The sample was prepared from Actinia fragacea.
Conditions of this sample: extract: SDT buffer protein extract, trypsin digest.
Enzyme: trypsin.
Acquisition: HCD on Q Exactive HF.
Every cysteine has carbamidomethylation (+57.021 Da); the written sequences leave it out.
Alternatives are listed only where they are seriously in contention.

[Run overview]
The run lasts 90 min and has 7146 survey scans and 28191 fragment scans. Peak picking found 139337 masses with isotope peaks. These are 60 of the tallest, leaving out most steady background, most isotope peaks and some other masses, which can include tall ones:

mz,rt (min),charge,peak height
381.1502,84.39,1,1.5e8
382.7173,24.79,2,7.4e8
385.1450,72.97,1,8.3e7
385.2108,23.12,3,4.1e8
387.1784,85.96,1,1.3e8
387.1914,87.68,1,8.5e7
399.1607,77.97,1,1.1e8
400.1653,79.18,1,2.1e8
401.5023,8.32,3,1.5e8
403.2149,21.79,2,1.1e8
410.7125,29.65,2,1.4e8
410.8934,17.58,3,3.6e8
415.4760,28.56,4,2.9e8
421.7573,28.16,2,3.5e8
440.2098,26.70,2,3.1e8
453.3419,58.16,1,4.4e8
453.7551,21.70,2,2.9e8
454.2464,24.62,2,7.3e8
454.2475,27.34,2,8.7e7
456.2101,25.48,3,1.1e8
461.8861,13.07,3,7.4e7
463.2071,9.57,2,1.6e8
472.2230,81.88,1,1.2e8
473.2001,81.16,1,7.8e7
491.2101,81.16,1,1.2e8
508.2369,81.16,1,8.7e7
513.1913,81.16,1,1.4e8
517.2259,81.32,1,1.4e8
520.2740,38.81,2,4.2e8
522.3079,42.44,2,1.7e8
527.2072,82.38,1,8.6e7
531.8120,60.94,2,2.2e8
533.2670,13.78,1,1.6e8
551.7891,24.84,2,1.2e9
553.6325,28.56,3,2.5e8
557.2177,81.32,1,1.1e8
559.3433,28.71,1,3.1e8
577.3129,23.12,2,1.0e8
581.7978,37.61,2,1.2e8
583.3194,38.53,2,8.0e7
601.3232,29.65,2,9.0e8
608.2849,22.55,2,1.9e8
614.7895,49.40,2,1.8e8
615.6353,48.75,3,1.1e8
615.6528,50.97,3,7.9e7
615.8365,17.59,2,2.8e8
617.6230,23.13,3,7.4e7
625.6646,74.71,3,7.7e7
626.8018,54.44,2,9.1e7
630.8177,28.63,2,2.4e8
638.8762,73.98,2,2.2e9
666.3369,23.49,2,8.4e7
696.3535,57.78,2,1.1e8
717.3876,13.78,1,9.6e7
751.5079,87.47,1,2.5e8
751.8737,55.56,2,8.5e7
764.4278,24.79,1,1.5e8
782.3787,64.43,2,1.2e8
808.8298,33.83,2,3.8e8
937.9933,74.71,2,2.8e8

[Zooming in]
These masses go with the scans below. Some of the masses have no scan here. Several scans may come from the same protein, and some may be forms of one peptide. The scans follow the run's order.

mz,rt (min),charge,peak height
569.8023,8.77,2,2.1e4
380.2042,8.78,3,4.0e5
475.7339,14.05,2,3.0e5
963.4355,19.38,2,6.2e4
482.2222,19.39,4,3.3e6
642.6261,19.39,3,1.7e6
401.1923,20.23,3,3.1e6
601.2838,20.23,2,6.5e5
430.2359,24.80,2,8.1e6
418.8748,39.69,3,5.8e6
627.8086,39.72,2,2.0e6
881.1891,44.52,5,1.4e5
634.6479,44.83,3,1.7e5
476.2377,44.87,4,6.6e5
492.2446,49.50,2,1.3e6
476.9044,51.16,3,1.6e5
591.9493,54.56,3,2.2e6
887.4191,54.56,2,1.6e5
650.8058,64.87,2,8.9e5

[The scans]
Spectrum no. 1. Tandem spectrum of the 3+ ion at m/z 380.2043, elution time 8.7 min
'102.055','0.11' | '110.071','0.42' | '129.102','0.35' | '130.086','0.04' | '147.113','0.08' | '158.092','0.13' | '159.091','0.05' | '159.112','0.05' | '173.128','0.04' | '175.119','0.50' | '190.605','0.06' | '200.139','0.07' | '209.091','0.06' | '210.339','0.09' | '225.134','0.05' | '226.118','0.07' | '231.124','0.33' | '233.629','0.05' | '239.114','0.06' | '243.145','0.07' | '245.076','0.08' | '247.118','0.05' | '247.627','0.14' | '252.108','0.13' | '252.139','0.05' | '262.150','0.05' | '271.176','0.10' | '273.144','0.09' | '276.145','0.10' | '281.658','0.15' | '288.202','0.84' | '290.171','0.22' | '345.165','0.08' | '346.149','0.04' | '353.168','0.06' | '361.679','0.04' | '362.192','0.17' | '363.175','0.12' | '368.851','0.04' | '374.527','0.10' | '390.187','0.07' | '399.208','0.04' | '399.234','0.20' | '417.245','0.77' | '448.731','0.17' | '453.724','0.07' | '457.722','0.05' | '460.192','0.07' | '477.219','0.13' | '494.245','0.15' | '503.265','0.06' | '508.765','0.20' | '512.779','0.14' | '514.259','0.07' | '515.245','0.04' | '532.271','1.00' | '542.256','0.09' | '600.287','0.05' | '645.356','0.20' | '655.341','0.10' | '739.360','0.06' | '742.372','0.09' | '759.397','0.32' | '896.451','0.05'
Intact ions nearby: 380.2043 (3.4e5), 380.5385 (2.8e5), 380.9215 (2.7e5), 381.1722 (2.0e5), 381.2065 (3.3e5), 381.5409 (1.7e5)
Labelled peaks: {"y1": 175.119, "y2": 288.202, "y3": 417.245, "y4": 532.271, "y5": 645.356, "y6": 759.397, "y7": 896.451, "y7²⁺": 448.731, "y8²⁺": 512.779, "b2": 243.145, "b3²⁺": 190.605, "b4": 494.245, "b4²⁺": 247.627, "b6²⁺": 361.679, "y1-NH3": 158.092, "y2-NH3": 271.176, "y3-H2O": 399.234, "y4-H2O": 514.259, "y4-NH3": 515.245, "y6-NH3": 742.372, "b2-H2O": 225.134, "b2-NH3": 226.118, "b3-H2O": 362.192, "b3-NH3": 363.175, "b4-NH3": 477.219, "b4-NH3²⁺": 239.114, "b6-NH3²⁺": 353.168, "parent-NH3³⁺": 374.527, "int DE": 245.076, "int HN": 252.108, "imm(E)": 102.055, "imm(H)": 110.071}
First choice: NKHNLDEIR
Est. probability: 0.99
From: Calmodulin-like isoform X1 (LOC116309065, A0A6P8J5S5, Actinia tenebrosa)

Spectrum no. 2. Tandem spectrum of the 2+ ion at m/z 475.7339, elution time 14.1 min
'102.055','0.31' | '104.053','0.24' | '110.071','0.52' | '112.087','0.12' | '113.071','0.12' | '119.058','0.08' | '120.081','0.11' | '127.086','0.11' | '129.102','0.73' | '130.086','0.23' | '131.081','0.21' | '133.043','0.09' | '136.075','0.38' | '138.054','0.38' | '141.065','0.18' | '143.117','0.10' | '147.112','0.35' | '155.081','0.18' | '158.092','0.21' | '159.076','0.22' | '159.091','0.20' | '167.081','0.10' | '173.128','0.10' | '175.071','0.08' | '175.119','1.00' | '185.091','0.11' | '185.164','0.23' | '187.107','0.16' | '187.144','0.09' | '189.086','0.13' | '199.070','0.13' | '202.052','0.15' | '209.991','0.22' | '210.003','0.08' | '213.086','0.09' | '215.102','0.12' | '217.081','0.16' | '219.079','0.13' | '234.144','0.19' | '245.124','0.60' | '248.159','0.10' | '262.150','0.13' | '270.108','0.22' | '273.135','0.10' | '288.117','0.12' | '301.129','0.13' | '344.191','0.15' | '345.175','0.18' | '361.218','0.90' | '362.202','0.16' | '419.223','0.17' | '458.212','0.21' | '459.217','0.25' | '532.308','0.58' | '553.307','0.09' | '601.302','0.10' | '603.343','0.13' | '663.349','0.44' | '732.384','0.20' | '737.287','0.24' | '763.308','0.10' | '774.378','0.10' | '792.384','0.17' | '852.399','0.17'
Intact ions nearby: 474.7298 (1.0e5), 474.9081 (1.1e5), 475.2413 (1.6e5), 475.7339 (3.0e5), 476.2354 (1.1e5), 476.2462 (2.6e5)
Labelled peaks: {"y1": 147.112, "y2": 248.159, "y3": 362.202, "y4": 419.223, "y5": 532.308, "y6": 603.343, "y7": 732.384, "b2": 219.079, "y1-H2O": 129.102, "y1-NH3": 130.086, "y3-H2O": 344.191, "y3-NH3": 345.175, "b2-CH4SO": 155.081, "imm(E)": 102.055, "imm(M)": 104.053}
First choice: AM[Oxidation]EALGNTK
Est. probability: 0.99
From: Melanotransferrin-like (LOC116294813, A0A6P8HPN3, Actinia tenebrosa)

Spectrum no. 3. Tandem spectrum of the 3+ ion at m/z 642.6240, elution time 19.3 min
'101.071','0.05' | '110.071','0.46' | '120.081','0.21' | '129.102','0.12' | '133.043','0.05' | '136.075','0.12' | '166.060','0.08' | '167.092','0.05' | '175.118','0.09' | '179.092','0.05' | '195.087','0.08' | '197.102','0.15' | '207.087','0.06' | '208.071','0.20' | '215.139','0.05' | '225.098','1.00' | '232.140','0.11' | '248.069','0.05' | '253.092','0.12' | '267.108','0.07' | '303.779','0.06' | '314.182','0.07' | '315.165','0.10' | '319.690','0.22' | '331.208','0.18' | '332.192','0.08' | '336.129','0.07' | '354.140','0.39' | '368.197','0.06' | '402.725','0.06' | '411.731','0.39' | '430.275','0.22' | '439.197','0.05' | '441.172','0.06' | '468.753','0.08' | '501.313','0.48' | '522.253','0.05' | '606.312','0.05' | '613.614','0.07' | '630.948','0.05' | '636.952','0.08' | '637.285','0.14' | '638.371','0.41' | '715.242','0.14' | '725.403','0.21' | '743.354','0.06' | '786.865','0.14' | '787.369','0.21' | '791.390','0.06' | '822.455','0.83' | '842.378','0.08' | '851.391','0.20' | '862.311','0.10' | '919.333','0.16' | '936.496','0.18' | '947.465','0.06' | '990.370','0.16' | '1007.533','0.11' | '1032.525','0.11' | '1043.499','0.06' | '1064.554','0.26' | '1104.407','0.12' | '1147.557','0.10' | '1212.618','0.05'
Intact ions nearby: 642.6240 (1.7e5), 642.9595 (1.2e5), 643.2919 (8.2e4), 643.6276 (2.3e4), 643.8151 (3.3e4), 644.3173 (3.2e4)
Labelled peaks: {"y1": 175.118, "y2": 232.140, "y3": 331.208, "y4": 430.275, "y5": 501.313, "y6": 638.371, "y6²⁺": 319.690, "y7": 725.403, "y8": 822.455, "y8²⁺": 411.731, "y9": 936.496, "y9²⁺": 468.753, "y10": 1007.533, "y11": 1064.554, "y12²⁺": 606.312, "y14²⁺": 743.354, "y15²⁺": 786.865, "y16²⁺": 851.391, "y17³⁺": 613.614, "b2": 225.098, "b3": 354.140, "b4": 441.172, "b6": 715.242, "b7": 862.311, "b8": 919.333, "b9": 990.370, "b10": 1104.407, "y3-NH3": 314.182, "y8-H2O²⁺": 402.725, "y16-H2O²⁺": 842.378, "b2-H2O": 207.087, "b3-H2O": 336.129, "a2": 197.102, "parent-NH3³⁺": 636.952, "int SC": 248.069, "int HE": 267.108, "imm(H)": 110.071, "imm(F)": 120.081, "imm(C(cam))": 133.043, "parent-NH3³⁺ isotope": 637.285, "y15²⁺ isotope": 787.369}
First choice: SHESCNFGANPSHAVVGR
Est. probability: 0.99
From: Melanotransferrin-like (LOC116294813, A0A6P8HPN3, Actinia tenebrosa)

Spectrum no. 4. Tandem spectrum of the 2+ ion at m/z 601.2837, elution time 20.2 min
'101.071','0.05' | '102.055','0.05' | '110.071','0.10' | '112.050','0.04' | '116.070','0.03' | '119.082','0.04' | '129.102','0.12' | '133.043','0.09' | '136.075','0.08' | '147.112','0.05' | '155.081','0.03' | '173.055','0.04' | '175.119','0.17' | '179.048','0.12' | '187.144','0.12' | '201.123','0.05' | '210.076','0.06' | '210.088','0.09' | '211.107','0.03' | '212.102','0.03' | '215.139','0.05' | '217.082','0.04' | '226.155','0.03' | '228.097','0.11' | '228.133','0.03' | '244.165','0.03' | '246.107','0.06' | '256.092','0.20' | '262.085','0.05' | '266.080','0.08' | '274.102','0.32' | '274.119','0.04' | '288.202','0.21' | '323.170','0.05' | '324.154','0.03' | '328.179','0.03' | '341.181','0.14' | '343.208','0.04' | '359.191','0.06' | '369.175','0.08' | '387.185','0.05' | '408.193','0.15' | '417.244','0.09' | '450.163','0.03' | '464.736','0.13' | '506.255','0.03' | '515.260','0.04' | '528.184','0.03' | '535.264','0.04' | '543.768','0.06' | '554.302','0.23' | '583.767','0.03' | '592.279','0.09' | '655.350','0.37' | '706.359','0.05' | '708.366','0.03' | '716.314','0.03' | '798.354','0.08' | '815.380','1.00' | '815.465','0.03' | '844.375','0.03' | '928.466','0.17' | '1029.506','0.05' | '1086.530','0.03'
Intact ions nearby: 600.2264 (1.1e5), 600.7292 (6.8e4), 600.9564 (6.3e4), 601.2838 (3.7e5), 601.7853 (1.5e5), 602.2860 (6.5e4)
Labelled peaks: {"y1": 175.119, "y2": 288.202, "y3": 417.244, "y4": 554.302, "y5": 655.350, "y5²⁺": 328.179, "y6": 815.380, "y6²⁺": 408.193, "y7": 928.466, "y7²⁺": 464.736, "y8": 1029.506, "y8²⁺": 515.260, "y9": 1086.530, "y9²⁺": 543.768, "b2": 173.055, "b3": 274.102, "b4": 387.185, "y6-NH3": 798.354, "y8-H2O²⁺": 506.255, "b3-H2O": 256.092, "b4-H2O": 369.175, "a3": 246.107, "a4": 359.191, "parent-H2O²⁺": 592.279, "int TI-CO": 187.144, "int TI": 215.139, "int CT": 262.085, "int IC": 274.119, "int CTHE": 528.184, "imm(E)": 102.055, "imm(H)": 110.071, "imm(C(cam))": 133.043}
First choice: N[Deamidated]GTICTHELR
Est. probability: 0.99
From: Calmodulin-like isoform X1 (LOC116309065, A0A6P8J5S5, Actinia tenebrosa)

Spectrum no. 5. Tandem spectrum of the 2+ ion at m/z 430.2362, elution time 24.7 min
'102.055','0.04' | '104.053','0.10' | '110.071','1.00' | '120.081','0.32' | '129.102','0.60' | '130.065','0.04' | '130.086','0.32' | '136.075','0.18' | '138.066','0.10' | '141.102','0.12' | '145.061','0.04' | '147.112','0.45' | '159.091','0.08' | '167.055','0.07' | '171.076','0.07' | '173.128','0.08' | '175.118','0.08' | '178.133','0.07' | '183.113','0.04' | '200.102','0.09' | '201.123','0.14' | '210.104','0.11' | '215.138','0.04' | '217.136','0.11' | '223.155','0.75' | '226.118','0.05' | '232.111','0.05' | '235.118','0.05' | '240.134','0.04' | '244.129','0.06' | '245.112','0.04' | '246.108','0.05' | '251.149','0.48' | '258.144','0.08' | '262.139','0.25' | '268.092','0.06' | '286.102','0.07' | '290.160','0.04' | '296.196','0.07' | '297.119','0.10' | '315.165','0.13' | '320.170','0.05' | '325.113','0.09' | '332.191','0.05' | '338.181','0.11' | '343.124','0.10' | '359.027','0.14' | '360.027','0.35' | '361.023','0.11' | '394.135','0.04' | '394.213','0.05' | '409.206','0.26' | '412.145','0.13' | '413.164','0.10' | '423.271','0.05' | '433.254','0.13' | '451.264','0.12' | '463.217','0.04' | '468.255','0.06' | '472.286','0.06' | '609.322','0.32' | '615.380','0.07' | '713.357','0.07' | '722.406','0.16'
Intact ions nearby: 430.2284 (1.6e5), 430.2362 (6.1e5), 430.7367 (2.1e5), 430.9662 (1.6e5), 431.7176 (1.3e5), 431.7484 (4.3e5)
Labelled peaks: {"y1": 147.112, "y2": 262.139, "y3": 409.206, "y5": 609.322, "b2": 251.149, "b3": 338.181, "b4": 451.264, "b6": 713.357, "y1-H2O": 129.102, "y1-NH3": 130.086, "y2-H2O": 244.129, "y2-NH3": 245.112, "b3-H2O": 320.170, "b4-H2O": 433.254, "a2": 223.155, "a4": 423.271, "int SL-CO": 173.128, "int SL-H2O": 183.113, "int SL": 201.123, "int SLFD": 463.217, "imm(H)": 110.071, "imm(F)": 120.081}
First choice: LHSLFDK
Est. probability: 0.75
Other possibilities: HLSLFDK (prob. 0.20)
Two adjacent residues could be the other way round.
From: Striated muscle preferentially expressed protein kinase-like (LOC116299105, A0A6P8I4W5, Actinia tenebrosa), if the peptide is right

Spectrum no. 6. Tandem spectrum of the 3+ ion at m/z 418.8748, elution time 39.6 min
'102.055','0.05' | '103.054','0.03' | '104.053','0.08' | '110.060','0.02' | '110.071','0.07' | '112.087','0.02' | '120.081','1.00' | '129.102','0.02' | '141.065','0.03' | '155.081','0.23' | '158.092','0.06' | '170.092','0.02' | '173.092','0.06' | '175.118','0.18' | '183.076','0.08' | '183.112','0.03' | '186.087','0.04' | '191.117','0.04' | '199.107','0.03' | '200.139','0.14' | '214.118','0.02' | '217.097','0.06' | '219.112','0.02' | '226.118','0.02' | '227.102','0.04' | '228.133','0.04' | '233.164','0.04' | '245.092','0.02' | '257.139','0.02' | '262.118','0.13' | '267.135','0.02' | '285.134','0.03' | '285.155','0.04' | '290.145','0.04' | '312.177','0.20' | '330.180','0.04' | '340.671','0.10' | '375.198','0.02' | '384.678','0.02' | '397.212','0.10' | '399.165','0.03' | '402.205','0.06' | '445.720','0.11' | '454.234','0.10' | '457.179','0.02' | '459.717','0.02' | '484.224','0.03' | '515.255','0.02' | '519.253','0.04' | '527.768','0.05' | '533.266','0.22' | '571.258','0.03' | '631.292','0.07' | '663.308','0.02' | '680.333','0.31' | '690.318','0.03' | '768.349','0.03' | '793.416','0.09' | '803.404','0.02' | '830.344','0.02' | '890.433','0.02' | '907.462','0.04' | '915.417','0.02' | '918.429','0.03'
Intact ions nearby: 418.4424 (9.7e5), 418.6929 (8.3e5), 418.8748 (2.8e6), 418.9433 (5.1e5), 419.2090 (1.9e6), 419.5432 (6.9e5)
Labelled peaks: {"y1": 175.118, "y2": 290.145, "y4": 533.266, "y4²⁺": 267.135, "y5": 680.333, "y5²⁺": 340.671, "y6": 793.416, "y6²⁺": 397.212, "y7": 907.462, "y7²⁺": 454.234, "y8²⁺": 527.768, "y1-NH3": 158.092, "y4-H2O": 515.255, "y5-NH3": 663.308, "y7-NH3": 890.433, "y7-NH3²⁺": 445.720, "y8-NH3²⁺": 519.253, "b2-H2O": 183.076, "a1": 102.055, "a2": 173.092, "int AF-CO": 191.117, "int NL-CO": 200.139, "int AF": 219.112, "int NL": 228.133, "int FN": 262.118, "int FNL": 375.198, "imm(R-NH3)": 112.087, "imm(F)": 120.081}
First choice: EAFNLFDKDR
Est. probability: 0.99
From: Calmodulin-like isoform X1 (LOC116309065, A0A6P8J5S5, Actinia tenebrosa)

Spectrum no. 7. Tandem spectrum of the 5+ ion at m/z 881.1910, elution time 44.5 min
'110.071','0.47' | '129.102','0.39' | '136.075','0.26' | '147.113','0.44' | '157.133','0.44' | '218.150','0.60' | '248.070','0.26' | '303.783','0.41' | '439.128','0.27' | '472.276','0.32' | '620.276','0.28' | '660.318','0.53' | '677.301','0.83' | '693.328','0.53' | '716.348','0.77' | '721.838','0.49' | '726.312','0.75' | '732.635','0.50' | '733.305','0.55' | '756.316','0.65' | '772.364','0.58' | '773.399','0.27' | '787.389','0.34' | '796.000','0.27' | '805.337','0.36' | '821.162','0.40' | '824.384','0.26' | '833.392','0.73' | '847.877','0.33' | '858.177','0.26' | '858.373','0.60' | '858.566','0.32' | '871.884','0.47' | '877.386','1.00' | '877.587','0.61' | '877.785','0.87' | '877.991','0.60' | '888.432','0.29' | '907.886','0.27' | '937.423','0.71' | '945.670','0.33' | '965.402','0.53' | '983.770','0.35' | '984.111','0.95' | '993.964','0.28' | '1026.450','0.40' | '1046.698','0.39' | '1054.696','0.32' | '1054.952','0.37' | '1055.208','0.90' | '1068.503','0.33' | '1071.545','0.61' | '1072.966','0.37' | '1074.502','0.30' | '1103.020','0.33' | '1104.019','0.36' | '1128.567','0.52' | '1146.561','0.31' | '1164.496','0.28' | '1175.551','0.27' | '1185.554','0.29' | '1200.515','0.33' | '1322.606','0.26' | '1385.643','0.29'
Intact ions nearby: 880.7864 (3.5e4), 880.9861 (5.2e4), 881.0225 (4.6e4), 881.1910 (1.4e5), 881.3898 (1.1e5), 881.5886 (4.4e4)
Labelled peaks: no ion series assigned
First choice: unknown

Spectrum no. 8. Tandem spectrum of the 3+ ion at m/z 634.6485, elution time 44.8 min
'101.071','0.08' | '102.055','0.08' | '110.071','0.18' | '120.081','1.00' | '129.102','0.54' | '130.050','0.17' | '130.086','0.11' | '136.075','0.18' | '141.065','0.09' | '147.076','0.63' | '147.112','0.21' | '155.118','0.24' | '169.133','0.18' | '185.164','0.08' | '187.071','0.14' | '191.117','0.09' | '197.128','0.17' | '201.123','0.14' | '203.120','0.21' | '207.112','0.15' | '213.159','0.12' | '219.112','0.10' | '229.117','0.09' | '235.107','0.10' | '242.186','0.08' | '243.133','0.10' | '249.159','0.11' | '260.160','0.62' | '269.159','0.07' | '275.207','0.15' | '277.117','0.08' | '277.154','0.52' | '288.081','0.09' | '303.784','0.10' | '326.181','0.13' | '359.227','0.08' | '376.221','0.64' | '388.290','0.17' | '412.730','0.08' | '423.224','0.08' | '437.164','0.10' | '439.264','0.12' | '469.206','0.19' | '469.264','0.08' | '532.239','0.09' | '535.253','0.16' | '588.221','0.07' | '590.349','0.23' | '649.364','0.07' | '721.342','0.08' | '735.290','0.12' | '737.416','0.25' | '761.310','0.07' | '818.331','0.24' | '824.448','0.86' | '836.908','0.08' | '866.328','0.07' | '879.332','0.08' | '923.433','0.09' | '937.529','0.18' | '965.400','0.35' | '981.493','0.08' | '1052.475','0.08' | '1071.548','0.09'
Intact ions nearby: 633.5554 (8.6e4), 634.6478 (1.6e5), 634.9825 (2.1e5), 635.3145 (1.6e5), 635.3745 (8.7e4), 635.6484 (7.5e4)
Labelled peaks: {"y1": 147.112, "y2": 275.207, "y3": 388.290, "y5": 590.349, "y6": 737.416, "y7": 824.448, "y7²⁺": 412.730, "y8": 937.529, "y8²⁺": 469.264, "b7": 761.310, "b8": 818.331, "b9": 965.400, "y1-H2O": 129.102, "y1-NH3": 130.086, "a2": 203.120, "int DGD": 288.081, "int SFSD": 437.164, "imm(F)": 120.081}
First choice: VMDKDGDGFISFSDLKK
Est. probability: 0.99
From: Calmodulin-like isoform X1 (LOC116309065, A0A6P8J5S5, Actinia tenebrosa)

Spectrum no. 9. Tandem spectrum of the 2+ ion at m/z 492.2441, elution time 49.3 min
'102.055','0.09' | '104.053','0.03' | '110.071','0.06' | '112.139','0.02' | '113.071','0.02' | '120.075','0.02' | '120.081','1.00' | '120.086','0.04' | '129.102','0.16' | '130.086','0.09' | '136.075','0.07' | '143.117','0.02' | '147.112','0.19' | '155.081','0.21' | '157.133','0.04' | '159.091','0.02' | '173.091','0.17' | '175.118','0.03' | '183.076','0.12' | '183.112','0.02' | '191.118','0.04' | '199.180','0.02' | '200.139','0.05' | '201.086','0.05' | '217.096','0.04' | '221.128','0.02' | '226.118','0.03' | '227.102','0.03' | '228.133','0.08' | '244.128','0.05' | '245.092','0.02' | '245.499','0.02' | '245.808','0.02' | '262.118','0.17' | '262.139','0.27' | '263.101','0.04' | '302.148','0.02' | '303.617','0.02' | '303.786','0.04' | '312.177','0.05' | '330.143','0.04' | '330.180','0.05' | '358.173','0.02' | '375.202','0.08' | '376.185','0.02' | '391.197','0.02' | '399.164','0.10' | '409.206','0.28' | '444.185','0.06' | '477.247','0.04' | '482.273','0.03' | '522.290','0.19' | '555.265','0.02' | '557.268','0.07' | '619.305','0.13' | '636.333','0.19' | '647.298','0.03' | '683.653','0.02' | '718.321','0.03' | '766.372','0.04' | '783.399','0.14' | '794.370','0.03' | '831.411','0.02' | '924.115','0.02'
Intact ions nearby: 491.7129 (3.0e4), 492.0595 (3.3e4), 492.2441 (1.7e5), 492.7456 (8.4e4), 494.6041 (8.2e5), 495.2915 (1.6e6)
Against scan 6, this peptide measures about 271.13 Da lighter. Moved by the same mass: that scan's y4 to 262.139 (y2 here), y5 to 409.206 (y3 here), y6 to 522.290 (y4 here), y7 to 636.333 (y5 here).
Labelled peaks: {"y1": 147.112, "y2": 262.139, "y3": 409.206, "y4": 522.290, "y5": 636.333, "y6": 783.399, "b2": 201.086, "y1-H2O": 129.102, "y1-NH3": 130.086, "y2-H2O": 244.128, "y3-H2O": 391.197, "y5-NH3": 619.305, "y6-NH3": 766.372, "b2-H2O": 183.076, "b3-H2O": 330.143, "b4-H2O": 444.185, "b5-H2O": 557.268, "a1": 102.055, "a2": 173.091, "int NL-CO": 200.139, "int NL": 228.133, "int FN": 262.118, "int FD": 263.101, "int FNL": 375.202, "int LFD": 376.185, "imm(F)": 120.081}
First choice: EAFNLFDK
Est. probability: 0.99
From: Calmodulin-like isoform X1 (LOC116309065, A0A6P8J5S5, Actinia tenebrosa)

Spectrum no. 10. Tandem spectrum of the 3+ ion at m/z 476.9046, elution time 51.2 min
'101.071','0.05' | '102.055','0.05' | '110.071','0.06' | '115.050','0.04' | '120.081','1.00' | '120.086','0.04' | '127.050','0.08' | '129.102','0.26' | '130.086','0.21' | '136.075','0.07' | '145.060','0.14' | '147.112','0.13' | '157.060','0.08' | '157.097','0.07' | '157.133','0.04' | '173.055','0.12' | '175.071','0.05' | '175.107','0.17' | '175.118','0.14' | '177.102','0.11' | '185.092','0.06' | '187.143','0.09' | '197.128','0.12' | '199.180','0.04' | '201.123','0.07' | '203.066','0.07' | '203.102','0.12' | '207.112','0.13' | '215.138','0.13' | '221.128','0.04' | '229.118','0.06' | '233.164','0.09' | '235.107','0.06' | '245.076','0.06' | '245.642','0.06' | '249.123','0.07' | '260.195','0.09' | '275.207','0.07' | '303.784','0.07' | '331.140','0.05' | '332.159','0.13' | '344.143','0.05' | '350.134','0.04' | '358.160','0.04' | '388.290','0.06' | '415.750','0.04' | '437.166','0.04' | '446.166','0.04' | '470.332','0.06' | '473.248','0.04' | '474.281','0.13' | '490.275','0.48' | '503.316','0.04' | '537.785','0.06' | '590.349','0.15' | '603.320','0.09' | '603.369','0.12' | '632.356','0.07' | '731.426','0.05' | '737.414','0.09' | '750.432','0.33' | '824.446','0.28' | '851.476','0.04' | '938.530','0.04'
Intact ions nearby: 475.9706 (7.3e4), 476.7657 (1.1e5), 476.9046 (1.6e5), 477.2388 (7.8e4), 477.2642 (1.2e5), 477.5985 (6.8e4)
Relative to scan 8, this peptide measures about 473.23 Da lighter. The peaks in common include that scan's y1, y2, y3, y5, y6 and y7.
Labelled peaks: {"y1": 147.112, "y2": 275.207, "y3": 388.290, "y4": 503.316, "y5": 590.349, "y6": 737.414, "y7": 824.446, "b2": 173.055, "y1-H2O": 129.102, "y1-NH3": 130.086, "a2": 145.060, "int FSD": 350.134, "int SFSD": 437.166, "imm(F)": 120.081}
First choice: DGDGFISFSDLKK
Est. probability: 0.99
From: Calmodulin-like isoform X1 (LOC116309065, A0A6P8J5S5, Actinia tenebrosa)

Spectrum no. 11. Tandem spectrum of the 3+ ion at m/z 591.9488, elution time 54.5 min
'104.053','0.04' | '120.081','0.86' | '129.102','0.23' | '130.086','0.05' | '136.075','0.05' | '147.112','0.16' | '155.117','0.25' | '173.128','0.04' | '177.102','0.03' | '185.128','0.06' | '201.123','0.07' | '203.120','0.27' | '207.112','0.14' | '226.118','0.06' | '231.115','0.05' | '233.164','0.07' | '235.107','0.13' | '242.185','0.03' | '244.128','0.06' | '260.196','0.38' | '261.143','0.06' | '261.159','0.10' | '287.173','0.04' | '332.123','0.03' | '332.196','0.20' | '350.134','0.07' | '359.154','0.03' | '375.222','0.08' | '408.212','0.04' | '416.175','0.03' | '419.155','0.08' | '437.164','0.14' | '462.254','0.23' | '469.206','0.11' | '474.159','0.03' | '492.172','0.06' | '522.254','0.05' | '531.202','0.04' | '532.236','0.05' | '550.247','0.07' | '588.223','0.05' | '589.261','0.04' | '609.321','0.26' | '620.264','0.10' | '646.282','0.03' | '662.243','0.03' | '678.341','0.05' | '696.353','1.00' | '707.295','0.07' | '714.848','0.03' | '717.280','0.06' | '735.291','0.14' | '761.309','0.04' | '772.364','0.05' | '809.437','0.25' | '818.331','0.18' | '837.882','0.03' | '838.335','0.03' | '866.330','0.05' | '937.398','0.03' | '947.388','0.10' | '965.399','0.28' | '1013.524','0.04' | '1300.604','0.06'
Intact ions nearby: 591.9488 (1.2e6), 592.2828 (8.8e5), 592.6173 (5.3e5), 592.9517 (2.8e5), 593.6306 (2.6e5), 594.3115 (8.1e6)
Relative to scan 8, the neutral mass is about 128.10 Da lighter. Shared peaks include scan 8's b7, b8, b9 and y1. Moved by the same mass: scan 8's y3 to 260.196 (y2 here), y5 to 462.254 (y4 here), y6 to 609.321 (y5 here), y7 to 696.353 (y6 here), y8 to 809.437 (y7 here).
Labelled peaks: {"y1": 147.112, "y2": 260.196, "y3": 375.222, "y4": 462.254, "y5": 609.321, "y6": 696.353, "y7": 809.437, "y9": 1013.524, "y12": 1300.604, "y13²⁺": 714.848, "y14²⁺": 772.364, "y15²⁺": 837.882, "b2": 231.115, "b5": 589.261, "b6": 646.282, "b7": 761.309, "b8": 818.331, "b9": 965.399, "y1-H2O": 129.102, "y1-NH3": 130.086, "y2-H2O": 242.185, "y6-H2O": 678.341, "b9-H2O": 947.388, "a2": 203.120, "a9": 937.398, "int IS-CO": 173.128, "int IS": 201.123, "int SF-CO": 207.112, "int FI-CO": 233.164, "int SF": 235.107, "int DK": 244.128, "int FI": 261.159, "int FSD-H2O": 332.123, "int FSD": 350.134, "int DKD": 359.154, "int DKDG": 416.175, "int SFSD": 437.164, "imm(M)": 104.053, "imm(F)": 120.081}
First choice: VMDKDGDGFISFSDLK
Est. probability: 0.99
From: Calmodulin-like isoform X1 (LOC116309065, A0A6P8J5S5, Actinia tenebrosa)

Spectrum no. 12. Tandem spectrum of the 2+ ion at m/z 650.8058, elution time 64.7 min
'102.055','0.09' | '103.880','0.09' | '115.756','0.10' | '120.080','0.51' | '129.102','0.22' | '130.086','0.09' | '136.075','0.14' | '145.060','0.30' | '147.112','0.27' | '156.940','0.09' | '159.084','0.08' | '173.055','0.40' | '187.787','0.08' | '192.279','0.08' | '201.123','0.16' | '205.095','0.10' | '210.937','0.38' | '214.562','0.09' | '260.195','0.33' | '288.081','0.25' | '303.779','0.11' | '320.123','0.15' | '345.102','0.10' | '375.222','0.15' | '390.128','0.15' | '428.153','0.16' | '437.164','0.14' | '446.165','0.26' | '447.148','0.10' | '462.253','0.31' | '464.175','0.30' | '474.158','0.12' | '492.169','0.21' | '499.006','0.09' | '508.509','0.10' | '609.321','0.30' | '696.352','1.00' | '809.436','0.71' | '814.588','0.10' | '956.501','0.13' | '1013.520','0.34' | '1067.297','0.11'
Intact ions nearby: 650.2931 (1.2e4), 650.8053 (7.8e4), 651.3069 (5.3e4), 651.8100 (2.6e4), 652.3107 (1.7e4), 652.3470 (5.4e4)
Compared with scan 10, the neutral mass is about 128.09 Da lighter. The peaks in common include scan 10's b2 and y1. Shifted by that mass: that scan's y3 to 260.195 (y2 here), y4 to 375.222 (y3 here), y5 to 462.253 (y4 here), y6 to 609.321 (y5 here), y7 to 696.352 (y6 here).
Labelled peaks: {"y1": 147.112, "y2": 260.195, "y3": 375.222, "y4": 462.253, "y5": 609.321, "y6": 696.352, "y7": 809.436, "y8": 956.501, "y9": 1013.520, "b2": 173.055, "b3": 288.081, "b4": 345.102, "b5": 492.169, "y1-H2O": 129.102, "y1-NH3": 130.086, "b5-H2O": 474.158, "a2": 145.060, "a5": 464.175, "int IS": 201.123, "int GF": 205.095, "int DGF": 320.123, "int SFSD": 437.164, "imm(F)": 120.080}
First choice: DGDGFISFSDLK
Est. probability: 0.99
From: Calmodulin-like isoform X1 (LOC116309065, A0A6P8J5S5, Actinia tenebrosa)

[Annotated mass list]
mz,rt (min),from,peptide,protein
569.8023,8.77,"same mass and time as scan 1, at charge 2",NKHNLDEIR,Calmodulin-like isoform X1 (A0A6P8J5S5)
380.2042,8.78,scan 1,NKHNLDEIR,Calmodulin-like isoform X1 (A0A6P8J5S5)
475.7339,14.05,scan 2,AM[Oxidation]EALGNTK,Melanotransferrin-like (A0A6P8HPN3)
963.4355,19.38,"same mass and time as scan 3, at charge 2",SHESCNFGANPSHAVVGR,Melanotransferrin-like (A0A6P8HPN3)
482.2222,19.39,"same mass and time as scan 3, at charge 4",SHESCNFGANPSHAVVGR,Melanotransferrin-like (A0A6P8HPN3)
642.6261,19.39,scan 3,SHESCNFGANPSHAVVGR,Melanotransferrin-like (A0A6P8HPN3)
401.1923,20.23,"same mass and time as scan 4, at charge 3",N[Deamidated]GTICTHELR,Calmodulin-like isoform X1 (A0A6P8J5S5)
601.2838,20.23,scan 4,N[Deamidated]GTICTHELR,Calmodulin-like isoform X1 (A0A6P8J5S5)
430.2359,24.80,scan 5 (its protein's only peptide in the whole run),LHSLFDK (uncertain),"Striated muscle preferentially expressed protein kinase-like (A0A6P8I4W5), if the peptide is right (rests on one peptide)"
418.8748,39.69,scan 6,EAFNLFDKDR,Calmodulin-like isoform X1 (A0A6P8J5S5)
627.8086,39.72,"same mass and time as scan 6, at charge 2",EAFNLFDKDR,Calmodulin-like isoform X1 (A0A6P8J5S5)
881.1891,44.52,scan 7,no label,-
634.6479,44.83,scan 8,VMDKDGDGFISFSDLKK,Calmodulin-like isoform X1 (A0A6P8J5S5)
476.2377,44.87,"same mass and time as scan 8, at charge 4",VMDKDGDGFISFSDLKK,Calmodulin-like isoform X1 (A0A6P8J5S5)
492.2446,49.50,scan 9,EAFNLFDK,Calmodulin-like isoform X1 (A0A6P8J5S5)
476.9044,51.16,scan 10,DGDGFISFSDLKK,Calmodulin-like isoform X1 (A0A6P8J5S5)
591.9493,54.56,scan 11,VMDKDGDGFISFSDLK,Calmodulin-like isoform X1 (A0A6P8J5S5)
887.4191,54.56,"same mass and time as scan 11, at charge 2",VMDKDGDGFISFSDLK,Calmodulin-like isoform X1 (A0A6P8J5S5)
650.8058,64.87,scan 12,DGDGFISFSDLK,Calmodulin-like isoform X1 (A0A6P8J5S5)

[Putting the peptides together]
- Scans 1, 4, 6, 8, 9, 10, 11 and 12: 8 peptides of Calmodulin-like isoform X1 (LOC116309065, A0A6P8J5S5, Actinia tenebrosa). These scans cover residues 52-71, 114-122 and 127-143 of its 185 residues.
- Scans 2 and 3: 2 peptides of Melanotransferrin-like (LOC116294813, A0A6P8HPN3, Actinia tenebrosa). These scans cover residues 49-66 and 138-146 of its 174 residues.